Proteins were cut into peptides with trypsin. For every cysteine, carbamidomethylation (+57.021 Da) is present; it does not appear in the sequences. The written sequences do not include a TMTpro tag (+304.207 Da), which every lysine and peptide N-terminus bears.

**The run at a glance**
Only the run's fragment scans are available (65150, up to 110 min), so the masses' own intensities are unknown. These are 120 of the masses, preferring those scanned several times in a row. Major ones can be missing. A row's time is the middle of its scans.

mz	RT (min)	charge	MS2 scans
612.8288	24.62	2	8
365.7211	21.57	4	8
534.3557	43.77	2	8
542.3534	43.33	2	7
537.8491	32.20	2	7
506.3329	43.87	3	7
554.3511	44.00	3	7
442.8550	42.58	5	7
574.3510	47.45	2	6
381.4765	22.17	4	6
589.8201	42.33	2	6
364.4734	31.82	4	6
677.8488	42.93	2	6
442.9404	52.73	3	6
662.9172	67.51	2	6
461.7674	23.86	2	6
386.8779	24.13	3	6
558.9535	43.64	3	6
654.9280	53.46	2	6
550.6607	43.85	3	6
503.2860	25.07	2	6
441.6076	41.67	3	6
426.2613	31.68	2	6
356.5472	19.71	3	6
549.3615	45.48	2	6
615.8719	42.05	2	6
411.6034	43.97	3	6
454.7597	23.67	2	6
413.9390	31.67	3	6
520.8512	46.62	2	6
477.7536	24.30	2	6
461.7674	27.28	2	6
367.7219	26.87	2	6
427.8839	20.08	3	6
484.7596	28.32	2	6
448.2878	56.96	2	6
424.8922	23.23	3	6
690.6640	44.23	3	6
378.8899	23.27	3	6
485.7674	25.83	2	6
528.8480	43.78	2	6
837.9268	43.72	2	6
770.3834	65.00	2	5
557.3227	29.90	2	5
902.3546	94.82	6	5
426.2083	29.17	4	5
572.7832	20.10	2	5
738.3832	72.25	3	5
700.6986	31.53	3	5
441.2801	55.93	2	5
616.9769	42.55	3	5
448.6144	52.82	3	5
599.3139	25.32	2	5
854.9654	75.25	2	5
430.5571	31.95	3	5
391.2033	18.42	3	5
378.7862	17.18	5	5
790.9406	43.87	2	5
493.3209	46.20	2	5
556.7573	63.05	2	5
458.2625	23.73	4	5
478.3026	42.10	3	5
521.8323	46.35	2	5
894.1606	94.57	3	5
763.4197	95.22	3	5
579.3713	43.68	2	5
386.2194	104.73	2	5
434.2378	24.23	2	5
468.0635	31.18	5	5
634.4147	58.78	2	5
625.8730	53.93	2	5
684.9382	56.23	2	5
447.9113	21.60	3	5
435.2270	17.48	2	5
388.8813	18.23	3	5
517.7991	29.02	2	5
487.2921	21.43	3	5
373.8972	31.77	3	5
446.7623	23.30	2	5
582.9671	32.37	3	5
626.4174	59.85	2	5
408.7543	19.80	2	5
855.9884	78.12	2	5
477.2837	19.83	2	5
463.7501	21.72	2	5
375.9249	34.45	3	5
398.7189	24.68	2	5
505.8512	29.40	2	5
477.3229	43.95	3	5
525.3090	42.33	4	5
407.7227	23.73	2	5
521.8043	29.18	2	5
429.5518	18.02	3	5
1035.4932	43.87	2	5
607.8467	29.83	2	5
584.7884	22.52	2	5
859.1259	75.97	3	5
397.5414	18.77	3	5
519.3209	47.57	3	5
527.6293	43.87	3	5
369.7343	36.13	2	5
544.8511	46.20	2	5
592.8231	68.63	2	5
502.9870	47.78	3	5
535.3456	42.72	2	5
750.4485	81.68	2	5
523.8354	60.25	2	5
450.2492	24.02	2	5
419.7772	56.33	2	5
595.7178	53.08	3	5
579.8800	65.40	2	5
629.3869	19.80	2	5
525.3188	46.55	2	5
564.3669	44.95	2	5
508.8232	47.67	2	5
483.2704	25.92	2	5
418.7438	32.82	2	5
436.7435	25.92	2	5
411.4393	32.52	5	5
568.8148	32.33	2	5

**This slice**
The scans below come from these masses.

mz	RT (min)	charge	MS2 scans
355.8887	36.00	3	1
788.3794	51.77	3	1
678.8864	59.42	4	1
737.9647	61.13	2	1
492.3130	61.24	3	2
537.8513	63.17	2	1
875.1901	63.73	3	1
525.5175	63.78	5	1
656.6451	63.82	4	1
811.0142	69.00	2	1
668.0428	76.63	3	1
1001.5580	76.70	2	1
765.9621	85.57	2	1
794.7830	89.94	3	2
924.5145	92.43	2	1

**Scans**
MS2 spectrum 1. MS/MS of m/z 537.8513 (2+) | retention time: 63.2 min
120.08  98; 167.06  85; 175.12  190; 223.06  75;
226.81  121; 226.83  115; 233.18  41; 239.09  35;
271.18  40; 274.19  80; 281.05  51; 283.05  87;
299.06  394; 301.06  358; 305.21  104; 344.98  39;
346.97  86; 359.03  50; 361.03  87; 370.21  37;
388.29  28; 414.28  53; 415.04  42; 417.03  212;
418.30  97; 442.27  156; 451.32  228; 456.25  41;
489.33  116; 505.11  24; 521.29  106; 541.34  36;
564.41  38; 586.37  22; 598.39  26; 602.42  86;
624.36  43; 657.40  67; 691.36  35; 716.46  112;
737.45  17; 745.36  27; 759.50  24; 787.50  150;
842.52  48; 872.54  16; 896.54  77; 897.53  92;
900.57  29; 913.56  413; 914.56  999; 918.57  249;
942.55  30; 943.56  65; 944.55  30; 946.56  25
Possible identities:
1. IALNAIR - fair, 80%
2. LALNALR - speculative, 5%
3. none of these - speculative, 15%
Fragment assignments (first sequence): y1 175.12, y2-NH3 271.18, tag ion 305.21, b1 418.30, y4-NH3 456.25, b2 489.33, y5 586.37, b3 602.42, y6 657.40, b4 716.46, a5 759.50, b5 787.50

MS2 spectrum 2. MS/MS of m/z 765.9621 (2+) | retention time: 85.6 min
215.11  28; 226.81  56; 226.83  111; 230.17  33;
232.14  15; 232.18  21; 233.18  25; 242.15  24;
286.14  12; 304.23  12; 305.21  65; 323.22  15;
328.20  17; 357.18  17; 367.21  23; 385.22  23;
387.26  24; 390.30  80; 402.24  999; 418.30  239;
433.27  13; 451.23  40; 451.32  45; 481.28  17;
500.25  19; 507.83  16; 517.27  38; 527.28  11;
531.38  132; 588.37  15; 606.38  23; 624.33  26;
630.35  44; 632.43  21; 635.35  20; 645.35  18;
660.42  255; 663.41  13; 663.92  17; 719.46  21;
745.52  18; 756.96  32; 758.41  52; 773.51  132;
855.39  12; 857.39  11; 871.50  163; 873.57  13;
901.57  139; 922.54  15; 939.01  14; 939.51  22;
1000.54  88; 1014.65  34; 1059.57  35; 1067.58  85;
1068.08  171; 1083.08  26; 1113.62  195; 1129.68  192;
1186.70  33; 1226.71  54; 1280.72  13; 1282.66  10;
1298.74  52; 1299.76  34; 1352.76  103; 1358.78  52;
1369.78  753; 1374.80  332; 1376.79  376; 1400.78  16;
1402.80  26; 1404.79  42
Possible identities:
1. LLEIQLDGLGR - firm, 99%
Fragment assignments: y2-NH3 215.11, y2 232.14, internal IQ 242.15, internal LDG 286.14, tag ion 305.21, y3-NH3 328.20, internal QLD 357.18, y4-NH3 385.22, a1 390.30, y4 402.24, b1 418.30, y5-NH3 500.25, y5 517.27, b2 531.38, y6 630.35, a3 632.43, b3 660.42, parent-H2O^2 756.96, y7 758.41, b4 773.51, y8 871.50, a5 873.57, b5 901.57, y9 1000.54, b6 1014.65, y10 1113.62, b7 1129.68, b8 1186.70

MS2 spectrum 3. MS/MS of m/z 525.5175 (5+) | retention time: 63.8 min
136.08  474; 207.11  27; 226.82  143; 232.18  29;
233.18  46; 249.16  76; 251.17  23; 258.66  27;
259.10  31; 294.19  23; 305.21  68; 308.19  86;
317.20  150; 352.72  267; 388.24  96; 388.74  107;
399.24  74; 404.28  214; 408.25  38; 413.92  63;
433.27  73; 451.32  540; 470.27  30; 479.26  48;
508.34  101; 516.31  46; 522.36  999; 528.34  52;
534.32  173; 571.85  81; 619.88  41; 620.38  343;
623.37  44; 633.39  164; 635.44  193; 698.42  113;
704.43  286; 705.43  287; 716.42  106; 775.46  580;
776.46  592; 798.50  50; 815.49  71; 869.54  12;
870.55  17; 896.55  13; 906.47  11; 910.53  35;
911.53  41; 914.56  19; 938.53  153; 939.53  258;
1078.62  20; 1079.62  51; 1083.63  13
Possible identities:
1. VPAGSVVVSGNLPSKDGK - firm, 99%
Fragment assignments: internal SGN 259.10, tag ion 305.21, b1 404.28, y6^3 413.92, y1 451.32, y2 508.34, y4^2 528.34, y5^2 571.85, y6^2 620.38, y3 623.37, b5-H2O 698.42, b5 716.42, b6 815.49, b7-H2O 896.55, b7 914.56, b17-NH3^2 1078.62
Probable second peptide in the scan: QTVAAYIAK (3+, m/z 524.99): y2 522.36, b2 534.32, b3 633.39, y3 635.44, b4 704.43, b5 775.46, y4 798.50, y5 869.54, b6 938.53

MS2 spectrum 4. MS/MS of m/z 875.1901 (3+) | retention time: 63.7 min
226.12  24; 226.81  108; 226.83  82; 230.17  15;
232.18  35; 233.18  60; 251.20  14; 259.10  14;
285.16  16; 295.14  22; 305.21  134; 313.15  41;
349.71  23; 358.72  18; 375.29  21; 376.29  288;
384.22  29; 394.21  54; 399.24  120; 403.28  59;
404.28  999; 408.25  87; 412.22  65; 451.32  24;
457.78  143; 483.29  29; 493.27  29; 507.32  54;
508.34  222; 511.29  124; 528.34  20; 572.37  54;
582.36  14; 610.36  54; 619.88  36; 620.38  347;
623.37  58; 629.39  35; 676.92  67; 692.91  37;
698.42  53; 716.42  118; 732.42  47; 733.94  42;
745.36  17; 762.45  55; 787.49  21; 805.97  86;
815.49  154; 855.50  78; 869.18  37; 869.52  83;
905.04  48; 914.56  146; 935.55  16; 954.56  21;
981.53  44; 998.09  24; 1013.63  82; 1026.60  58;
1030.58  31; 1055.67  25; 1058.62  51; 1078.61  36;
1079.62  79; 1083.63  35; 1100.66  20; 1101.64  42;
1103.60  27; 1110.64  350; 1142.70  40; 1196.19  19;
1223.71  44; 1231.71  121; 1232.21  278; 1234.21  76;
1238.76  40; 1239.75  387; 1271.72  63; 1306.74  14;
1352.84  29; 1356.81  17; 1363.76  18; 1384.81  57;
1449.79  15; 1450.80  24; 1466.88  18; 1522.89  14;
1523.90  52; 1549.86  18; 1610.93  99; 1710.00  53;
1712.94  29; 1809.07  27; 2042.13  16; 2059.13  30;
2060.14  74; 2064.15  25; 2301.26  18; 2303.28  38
Same neutral mass as scan 3, in a different charge state and at about the same time. Recurring here: scan 3's b5, b6, b7, y1, y2, y3, y4^2 and y6^2.
Possible identities:
1. VPAGSVVVSGNLPSKDGK - firm, 99%
Fragment assignments: internal PAG 226.12, internal SGN 259.10, internal GNL 285.16, tag ion 305.21, internal PAGS 313.15, a1 376.29, b1 404.28, internal NLPS 412.22, y1 451.32, y2 508.34, internal PAGSVV 511.29, y4^2 528.34, b3 572.37, y6^2 620.38, y3 623.37, b4 629.39, y7^2 676.92, b5-H2O 698.42, b5 716.42, internal PSKD 732.42, y8^2 733.94, y9^2 762.45, a6 787.49, y10^2 805.97, b6 815.49, y11^2 855.50, parent-H2O^3 869.18, parent-NH3^3 869.52, y12^2 905.04, b7 914.56, y13^2 954.56, y14^2 998.09, b8 1013.63, y15^2 1026.60, y4 1055.67, b16^2 1058.62, b17-NH3^2 1078.61, b9 1100.66, y17-H2O^2 1101.64, y17^2 1110.64, y5 1142.70, y6 1239.75, b11 1271.72, y7 1352.84, a12 1356.81, b12 1384.81, y8 1466.88, y9 1523.90, y10 1610.93, y11 1710.00, y12 1809.07

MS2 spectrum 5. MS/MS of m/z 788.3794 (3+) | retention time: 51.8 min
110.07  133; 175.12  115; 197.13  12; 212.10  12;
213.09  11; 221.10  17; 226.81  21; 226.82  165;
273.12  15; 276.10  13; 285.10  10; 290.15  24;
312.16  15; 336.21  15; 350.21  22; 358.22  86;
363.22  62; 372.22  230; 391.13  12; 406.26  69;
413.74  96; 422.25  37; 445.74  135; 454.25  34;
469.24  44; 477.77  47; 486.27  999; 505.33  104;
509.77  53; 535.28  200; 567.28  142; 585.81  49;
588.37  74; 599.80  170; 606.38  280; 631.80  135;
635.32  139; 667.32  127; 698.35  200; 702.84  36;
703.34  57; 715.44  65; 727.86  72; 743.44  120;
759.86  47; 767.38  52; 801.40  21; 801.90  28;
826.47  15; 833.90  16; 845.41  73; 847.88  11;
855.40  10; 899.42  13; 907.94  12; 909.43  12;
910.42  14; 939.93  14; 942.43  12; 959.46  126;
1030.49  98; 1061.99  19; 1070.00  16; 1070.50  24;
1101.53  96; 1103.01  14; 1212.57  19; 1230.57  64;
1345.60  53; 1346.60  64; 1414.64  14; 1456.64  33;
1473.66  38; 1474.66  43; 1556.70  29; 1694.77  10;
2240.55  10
Possible identities:
1. TVTHM(+15.99)QDEAANFPDPVDR - firm, 99%
Fragment assignments: immonium H 110.07, y1 175.12, internal PV 197.13, internal PD 213.09, y2-NH3 273.12, internal M(+15.99)Q 276.10, internal HM(+15.99) 285.10, y2 290.15, internal DPV 312.16, b4-H2O^2 363.22, b4^2 372.22, internal M(+15.99)QD 391.13, b1 406.26, b5^2 445.74, y4-NH3 469.24, y4 486.27, b2 505.33, b6^2 509.77, b7^2 567.28, b3-H2O 588.37, b3 606.38, b8^2 631.80, b9^2 667.32, y6 698.35, b10^2 702.84, b10^2 M+1 703.34, a4 715.44, b4 743.44, b11^2 759.86, b5-CH4SO 826.47, y7 845.41, y8-NH3 942.43, y8 959.46, y9 1030.49, y10 1101.53, y11-H2O 1212.57, y11 1230.57, y12 1345.60, y12 M+1 1346.60, y13-NH3 1456.64, y13 1473.66, y13 M+1 1474.66, y14-CH4SO 1556.70

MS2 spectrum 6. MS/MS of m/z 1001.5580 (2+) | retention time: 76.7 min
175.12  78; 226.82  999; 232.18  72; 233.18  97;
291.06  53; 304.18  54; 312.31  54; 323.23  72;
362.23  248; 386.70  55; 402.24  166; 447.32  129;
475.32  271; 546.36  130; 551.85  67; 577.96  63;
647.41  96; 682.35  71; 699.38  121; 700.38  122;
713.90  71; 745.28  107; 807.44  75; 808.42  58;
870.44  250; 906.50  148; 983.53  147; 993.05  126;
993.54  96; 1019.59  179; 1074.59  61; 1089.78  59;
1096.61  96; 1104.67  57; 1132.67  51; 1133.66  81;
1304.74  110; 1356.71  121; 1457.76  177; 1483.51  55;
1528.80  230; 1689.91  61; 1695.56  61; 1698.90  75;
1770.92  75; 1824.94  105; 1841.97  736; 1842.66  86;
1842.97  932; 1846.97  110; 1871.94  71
Possible identities:
1. GIATCVLLGNPAEINR - firm, 99%
Fragment assignments: y1 175.12, b1 362.23, y3 402.24, a2 447.32, b2 475.32, b3 546.36, b4 647.41, y6-NH3 682.35, y6 699.38, b5 807.44, y8 870.44, b6 906.50, y9 983.53, parent-NH3^2 993.05, b7 1019.59, y10 1096.61, b8 1132.67

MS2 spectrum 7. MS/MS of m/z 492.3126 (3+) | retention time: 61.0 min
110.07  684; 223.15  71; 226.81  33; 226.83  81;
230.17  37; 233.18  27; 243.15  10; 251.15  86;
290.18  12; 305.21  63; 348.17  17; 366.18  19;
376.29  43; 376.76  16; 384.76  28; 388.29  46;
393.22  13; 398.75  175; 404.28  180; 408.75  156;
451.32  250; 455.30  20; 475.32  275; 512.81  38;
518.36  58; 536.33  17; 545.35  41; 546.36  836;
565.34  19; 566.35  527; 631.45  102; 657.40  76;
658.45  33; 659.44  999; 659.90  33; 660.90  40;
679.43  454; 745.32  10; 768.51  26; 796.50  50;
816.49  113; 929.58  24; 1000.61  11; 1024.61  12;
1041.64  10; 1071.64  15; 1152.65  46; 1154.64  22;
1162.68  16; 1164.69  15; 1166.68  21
Possible identities:
1. VAALHLDK - firm, 99%
Fragment assignments: immonium H 110.07, internal LH-CO 223.15, internal LH 251.15, tag ion 305.21, internal HLD 366.18, a1 376.29, internal AALH 393.22, b5^2 398.75, b1 404.28, y4^2 408.75, y1 451.32, b6^2 455.30, b2 475.32, b7^2 512.81, a3 518.36, y7^2 536.33, b3 546.36, y2 566.35, a4 631.45, b4 659.44, y3 679.43, a5 768.51, b5 796.50, y4 816.49, y5 929.58, y6 1000.61, b7 1024.61, y7 1071.64

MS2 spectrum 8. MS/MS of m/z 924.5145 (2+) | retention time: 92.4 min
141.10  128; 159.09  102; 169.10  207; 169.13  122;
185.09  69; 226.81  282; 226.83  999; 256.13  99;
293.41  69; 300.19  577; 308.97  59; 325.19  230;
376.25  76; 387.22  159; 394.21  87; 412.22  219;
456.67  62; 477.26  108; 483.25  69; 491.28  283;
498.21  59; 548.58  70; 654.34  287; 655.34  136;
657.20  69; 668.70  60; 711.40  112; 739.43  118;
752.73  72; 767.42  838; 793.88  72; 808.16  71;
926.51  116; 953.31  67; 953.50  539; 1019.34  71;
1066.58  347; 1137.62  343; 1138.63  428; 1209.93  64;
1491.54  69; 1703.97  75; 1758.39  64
Possible identities:
1. ADYLWLAPVQSPAL - firm, 99%
Fragment assignments: internal AP-CO 141.10, immonium W 159.09, internal AP 169.10, internal SP 185.09, internal SPA 256.13, y3 300.19, internal PVQ 325.19, b1 376.25, y4 387.22, internal PVQS 412.22, b2 491.28, b3 654.34, y7 711.40, a4 739.43, b4 767.42, b5 953.50, b6 1066.58, b7 1137.62, b7 M+1 1138.63

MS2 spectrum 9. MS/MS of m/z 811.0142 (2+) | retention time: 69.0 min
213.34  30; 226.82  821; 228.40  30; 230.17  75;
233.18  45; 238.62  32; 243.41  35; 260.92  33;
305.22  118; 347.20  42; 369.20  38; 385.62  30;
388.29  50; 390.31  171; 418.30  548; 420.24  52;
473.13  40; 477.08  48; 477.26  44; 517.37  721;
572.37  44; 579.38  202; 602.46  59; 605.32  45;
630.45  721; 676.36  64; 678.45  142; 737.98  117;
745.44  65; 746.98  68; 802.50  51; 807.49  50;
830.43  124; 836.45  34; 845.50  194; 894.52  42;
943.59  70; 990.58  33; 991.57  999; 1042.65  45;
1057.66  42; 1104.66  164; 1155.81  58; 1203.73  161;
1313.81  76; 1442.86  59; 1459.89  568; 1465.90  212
Possible identities:
1. IVIPSEVKQ - firm, 99%
Fragment assignments: tag ion 305.22, a1 390.31, b1 418.30, b2 517.37, y2 579.38, a3 602.46, b3 630.45, y3 678.45, b8^2 737.98, parent-NH3^2 802.50, y4 807.49, internal PSEVK 845.50, y5 894.52, b6 943.59, y6 991.57, b7 1042.65, y7 1104.66, y8 1203.73

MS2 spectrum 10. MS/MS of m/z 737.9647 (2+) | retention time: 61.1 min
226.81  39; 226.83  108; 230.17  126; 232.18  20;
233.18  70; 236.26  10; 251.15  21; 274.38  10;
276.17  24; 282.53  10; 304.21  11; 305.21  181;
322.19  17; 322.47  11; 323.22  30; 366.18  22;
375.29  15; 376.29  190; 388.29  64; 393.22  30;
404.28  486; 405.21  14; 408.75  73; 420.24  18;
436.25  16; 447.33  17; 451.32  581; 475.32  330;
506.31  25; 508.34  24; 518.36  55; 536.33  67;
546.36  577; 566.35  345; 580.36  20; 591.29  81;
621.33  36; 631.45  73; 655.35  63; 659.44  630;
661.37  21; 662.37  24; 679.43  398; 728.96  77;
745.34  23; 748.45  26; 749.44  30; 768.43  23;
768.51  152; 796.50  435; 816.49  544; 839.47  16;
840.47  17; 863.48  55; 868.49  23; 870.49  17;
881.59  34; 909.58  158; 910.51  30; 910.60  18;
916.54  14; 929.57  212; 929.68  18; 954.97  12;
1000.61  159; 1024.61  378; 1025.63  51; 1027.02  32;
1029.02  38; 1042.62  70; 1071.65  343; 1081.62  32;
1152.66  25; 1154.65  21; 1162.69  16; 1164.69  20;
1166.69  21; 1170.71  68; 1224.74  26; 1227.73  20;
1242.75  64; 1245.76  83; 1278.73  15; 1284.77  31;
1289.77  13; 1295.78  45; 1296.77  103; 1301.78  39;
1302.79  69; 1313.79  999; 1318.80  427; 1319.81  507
The same neutral mass as scan 7, in a different charge state and at about the same time. Shared peaks include that scan's y2, y3, y4, y4^2, y5, y6, y7 and y7^2.
Possible identities:
1. VAALHLDK - firm, 99%
Fragment assignments: internal LH 251.15, tag ion 305.21, internal ALH 322.19, internal HLD 366.18, a1 376.29, internal AALH 393.22, b1 404.28, y4^2 408.75, a2 447.33, y1 451.32, b2 475.32, a3 518.36, y7^2 536.33, b3 546.36, y2 566.35, a4 631.45, b4 659.44, y3 679.43, parent-H2O^2 728.96, a5 768.51, b5 796.50, y4 816.49, a6 881.59, b6 909.58, y5 929.57, y6 1000.61, b7 1024.61, y7 1071.65

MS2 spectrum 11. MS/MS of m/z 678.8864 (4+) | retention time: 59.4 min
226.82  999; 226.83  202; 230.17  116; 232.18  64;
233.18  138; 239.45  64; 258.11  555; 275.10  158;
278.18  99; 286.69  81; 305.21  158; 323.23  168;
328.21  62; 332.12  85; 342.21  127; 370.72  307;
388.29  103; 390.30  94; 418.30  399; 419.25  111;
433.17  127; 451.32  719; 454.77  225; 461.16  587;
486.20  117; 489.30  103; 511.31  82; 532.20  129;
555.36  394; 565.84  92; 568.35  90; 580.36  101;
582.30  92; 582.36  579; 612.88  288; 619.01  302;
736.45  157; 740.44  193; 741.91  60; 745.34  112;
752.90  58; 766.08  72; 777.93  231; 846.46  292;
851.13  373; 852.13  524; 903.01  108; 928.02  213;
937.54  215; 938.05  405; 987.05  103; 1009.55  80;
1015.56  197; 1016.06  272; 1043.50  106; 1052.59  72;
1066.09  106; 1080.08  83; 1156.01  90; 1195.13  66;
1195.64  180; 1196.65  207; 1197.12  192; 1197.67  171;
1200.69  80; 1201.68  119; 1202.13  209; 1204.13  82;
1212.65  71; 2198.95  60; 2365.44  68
Possible identities:
1. LHQGPALHSVRPAADYLMK - firm, 99%
Fragment assignments: internal AAD 258.11, b2^2 278.18, tag ion 305.21, b3^2 342.21, b4^2 370.72, a1 390.30, b1 418.30, b5^2 419.25, y1 451.32, b6^2 454.77, b7^2 511.31, b2 555.36, y2 582.36, b15^3 619.01, b4 740.44, y11^2 777.93, y12^2 846.46, y13^2 903.01, b15^2 928.02, y15^2 987.05, b16^2 1009.55, y16^2 1015.56, y16^2 M+1 1016.06, b17^2 1066.09, y8-NH3 1195.64, y8-NH3 M+1 1196.65, y8 1212.65

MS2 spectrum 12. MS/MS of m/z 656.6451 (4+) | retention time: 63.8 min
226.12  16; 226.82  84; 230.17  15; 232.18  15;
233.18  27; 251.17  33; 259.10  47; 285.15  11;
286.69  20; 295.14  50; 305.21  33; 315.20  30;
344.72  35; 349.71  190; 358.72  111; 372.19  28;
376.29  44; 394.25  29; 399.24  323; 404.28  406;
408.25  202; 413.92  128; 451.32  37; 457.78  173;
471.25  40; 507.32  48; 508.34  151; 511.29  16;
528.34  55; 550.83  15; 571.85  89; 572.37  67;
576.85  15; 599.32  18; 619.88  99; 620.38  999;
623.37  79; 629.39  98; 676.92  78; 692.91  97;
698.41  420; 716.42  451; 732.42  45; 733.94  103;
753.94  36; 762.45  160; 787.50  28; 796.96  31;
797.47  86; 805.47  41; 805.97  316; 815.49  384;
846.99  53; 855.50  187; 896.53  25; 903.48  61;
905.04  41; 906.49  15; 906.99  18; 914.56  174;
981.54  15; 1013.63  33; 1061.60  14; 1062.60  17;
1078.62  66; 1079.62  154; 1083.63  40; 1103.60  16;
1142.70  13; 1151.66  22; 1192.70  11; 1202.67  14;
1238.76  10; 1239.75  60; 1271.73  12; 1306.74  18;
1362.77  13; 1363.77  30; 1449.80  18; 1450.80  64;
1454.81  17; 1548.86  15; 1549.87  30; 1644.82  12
The same neutral mass as scan 3, at another charge and at about the same time. Shared peaks include scan 3's b7, y1, y2, y3, y4^2, y5^2, y6^2 and y6^3.
Possible identities:
1. VPAGSVVVSGNLPSKDGK - firm, 99%
Fragment assignments: internal PAG 226.12, internal SGN 259.10, internal GNL 285.15, tag ion 305.21, internal SGNL 372.19, a1 376.29, b1 404.28, y6^3 413.92, y1 451.32, y2 508.34, internal PAGSVV 511.29, y4^2 528.34, y5^2 571.85, b3 572.37, y6^2 620.38, y3 623.37, b4 629.39, y7^2 676.92, b5-H2O 698.41, b5 716.42, internal PSKD 732.42, y8^2 733.94, y9-NH3^2 753.94, y9^2 762.45, a6 787.50, y10-H2O^2 796.96, y10^2 805.97, b6 815.49, y11-NH3^2 846.99, y11^2 855.50, y12-NH3^2 896.53, y12^2 905.04, b7 914.56, b8 1013.63, b17-NH3^2 1078.62, y5 1142.70, y6 1239.75, b11 1271.73

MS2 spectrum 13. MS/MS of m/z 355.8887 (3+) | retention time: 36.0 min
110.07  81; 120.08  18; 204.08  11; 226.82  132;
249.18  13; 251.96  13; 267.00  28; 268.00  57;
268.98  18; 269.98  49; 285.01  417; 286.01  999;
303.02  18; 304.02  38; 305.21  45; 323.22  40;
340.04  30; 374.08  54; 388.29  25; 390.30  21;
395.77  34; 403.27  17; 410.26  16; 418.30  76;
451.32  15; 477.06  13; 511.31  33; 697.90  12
Possible identities: none found

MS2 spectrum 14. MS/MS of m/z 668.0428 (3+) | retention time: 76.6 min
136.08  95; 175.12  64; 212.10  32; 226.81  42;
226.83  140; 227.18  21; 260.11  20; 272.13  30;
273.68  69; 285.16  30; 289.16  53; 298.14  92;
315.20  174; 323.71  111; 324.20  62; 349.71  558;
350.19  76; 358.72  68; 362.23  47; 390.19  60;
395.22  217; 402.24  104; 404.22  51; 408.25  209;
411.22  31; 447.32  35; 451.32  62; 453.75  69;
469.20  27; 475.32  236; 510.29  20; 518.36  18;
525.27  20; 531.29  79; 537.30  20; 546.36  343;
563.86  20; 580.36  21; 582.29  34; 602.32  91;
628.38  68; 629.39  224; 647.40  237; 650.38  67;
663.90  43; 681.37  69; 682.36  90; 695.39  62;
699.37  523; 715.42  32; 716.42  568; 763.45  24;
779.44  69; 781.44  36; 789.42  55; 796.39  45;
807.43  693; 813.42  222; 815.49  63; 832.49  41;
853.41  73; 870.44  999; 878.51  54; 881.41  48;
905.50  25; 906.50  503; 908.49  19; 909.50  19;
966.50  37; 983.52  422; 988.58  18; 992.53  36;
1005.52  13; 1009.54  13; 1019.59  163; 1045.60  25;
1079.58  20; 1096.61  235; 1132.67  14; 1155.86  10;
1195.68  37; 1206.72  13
The same neutral mass as scan 6, in a different charge state and at about the same time. Shared peaks include scan 6's b7, b8, y1, y3, y6, y8, y9 and y10.
Possible identities:
1. GIATCVLLGNPAEINR - firm, 99%
Fragment assignments: y1 175.12, internal NP 212.10, internal LL 227.18, internal CV 260.11, y2-NH3 272.13, internal LGN 285.16, y2 289.16, internal PAE 298.14, y6^2 350.19, b1 362.23, y3 402.24, internal PAEI 411.22, a2 447.32, b2 475.32, a3 518.36, internal PAEIN 525.27, y4 531.29, b3 546.36, y5 602.32, b4-H2O 629.39, b4 647.40, y6-H2O 681.37, y6 699.37, a5 779.44, b5-H2O 789.42, y7-NH3 796.39, b5 807.43, y7 813.42, y8-NH3 853.41, y8 870.44, a6 878.51, b6 906.50, y9-NH3 966.50, y9 983.52, b7 1019.59, y10-NH3 1079.58, y10 1096.61, b8 1132.67, y11 1195.68

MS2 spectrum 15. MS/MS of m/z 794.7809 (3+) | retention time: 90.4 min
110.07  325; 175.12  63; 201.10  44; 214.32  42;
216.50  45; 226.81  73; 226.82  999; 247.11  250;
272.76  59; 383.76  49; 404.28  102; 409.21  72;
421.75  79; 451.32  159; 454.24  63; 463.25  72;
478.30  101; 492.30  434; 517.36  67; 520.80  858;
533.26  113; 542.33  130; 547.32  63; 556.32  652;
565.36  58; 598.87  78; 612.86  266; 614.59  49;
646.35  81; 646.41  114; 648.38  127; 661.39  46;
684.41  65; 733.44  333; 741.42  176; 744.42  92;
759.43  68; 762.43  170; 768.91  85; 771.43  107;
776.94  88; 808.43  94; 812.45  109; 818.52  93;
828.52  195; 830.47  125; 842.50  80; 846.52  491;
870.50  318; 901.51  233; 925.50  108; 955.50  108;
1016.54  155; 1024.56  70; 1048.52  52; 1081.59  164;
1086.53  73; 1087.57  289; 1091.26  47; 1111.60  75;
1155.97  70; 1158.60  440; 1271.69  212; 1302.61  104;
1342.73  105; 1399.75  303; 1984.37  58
Possible identities:
1. VLESLHGALAADAALLSAAER - firm, 99%
Fragment assignments: immonium H 110.07, y1 175.12, b1 404.28, b6^2 492.30, b2 517.36, b7^2 520.80, y5 533.26, b8-H2O^2 547.32, b8^2 556.32, b9^2 612.86, y6 646.35, b3 646.41, b10^2 648.38, b4 733.44, b12^2 741.42, y7 759.43, y16^2 768.91, b13^2 776.94, b14^2 812.45, a5 818.52, b5-H2O 828.52, y8 830.47, b5 846.52, y9 901.51, y10 1016.54, y11 1087.57, y12 1158.60, y13 1271.69, y14 1342.73, y15 1399.75

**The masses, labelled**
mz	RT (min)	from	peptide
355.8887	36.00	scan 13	unknown
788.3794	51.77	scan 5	TVTHM(+15.99)QDEAANFPDPVDR
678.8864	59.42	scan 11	LHQGPALHSVRPAADYLMK
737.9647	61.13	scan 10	VAALHLDK
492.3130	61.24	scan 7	VAALHLDK
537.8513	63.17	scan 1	IALNAIR (I or L uncertain)
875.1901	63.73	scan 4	VPAGSVVVSGNLPSKDGK
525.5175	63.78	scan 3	VPAGSVVVSGNLPSKDGK
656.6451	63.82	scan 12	VPAGSVVVSGNLPSKDGK
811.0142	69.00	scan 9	IVIPSEVKQ
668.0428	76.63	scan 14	GIATCVLLGNPAEINR
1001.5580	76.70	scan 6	GIATCVLLGNPAEINR
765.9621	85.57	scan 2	LLEIQLDGLGR
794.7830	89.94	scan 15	VLESLHGALAADAALLSAAER
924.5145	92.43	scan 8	ADYLWLAPVQSPAL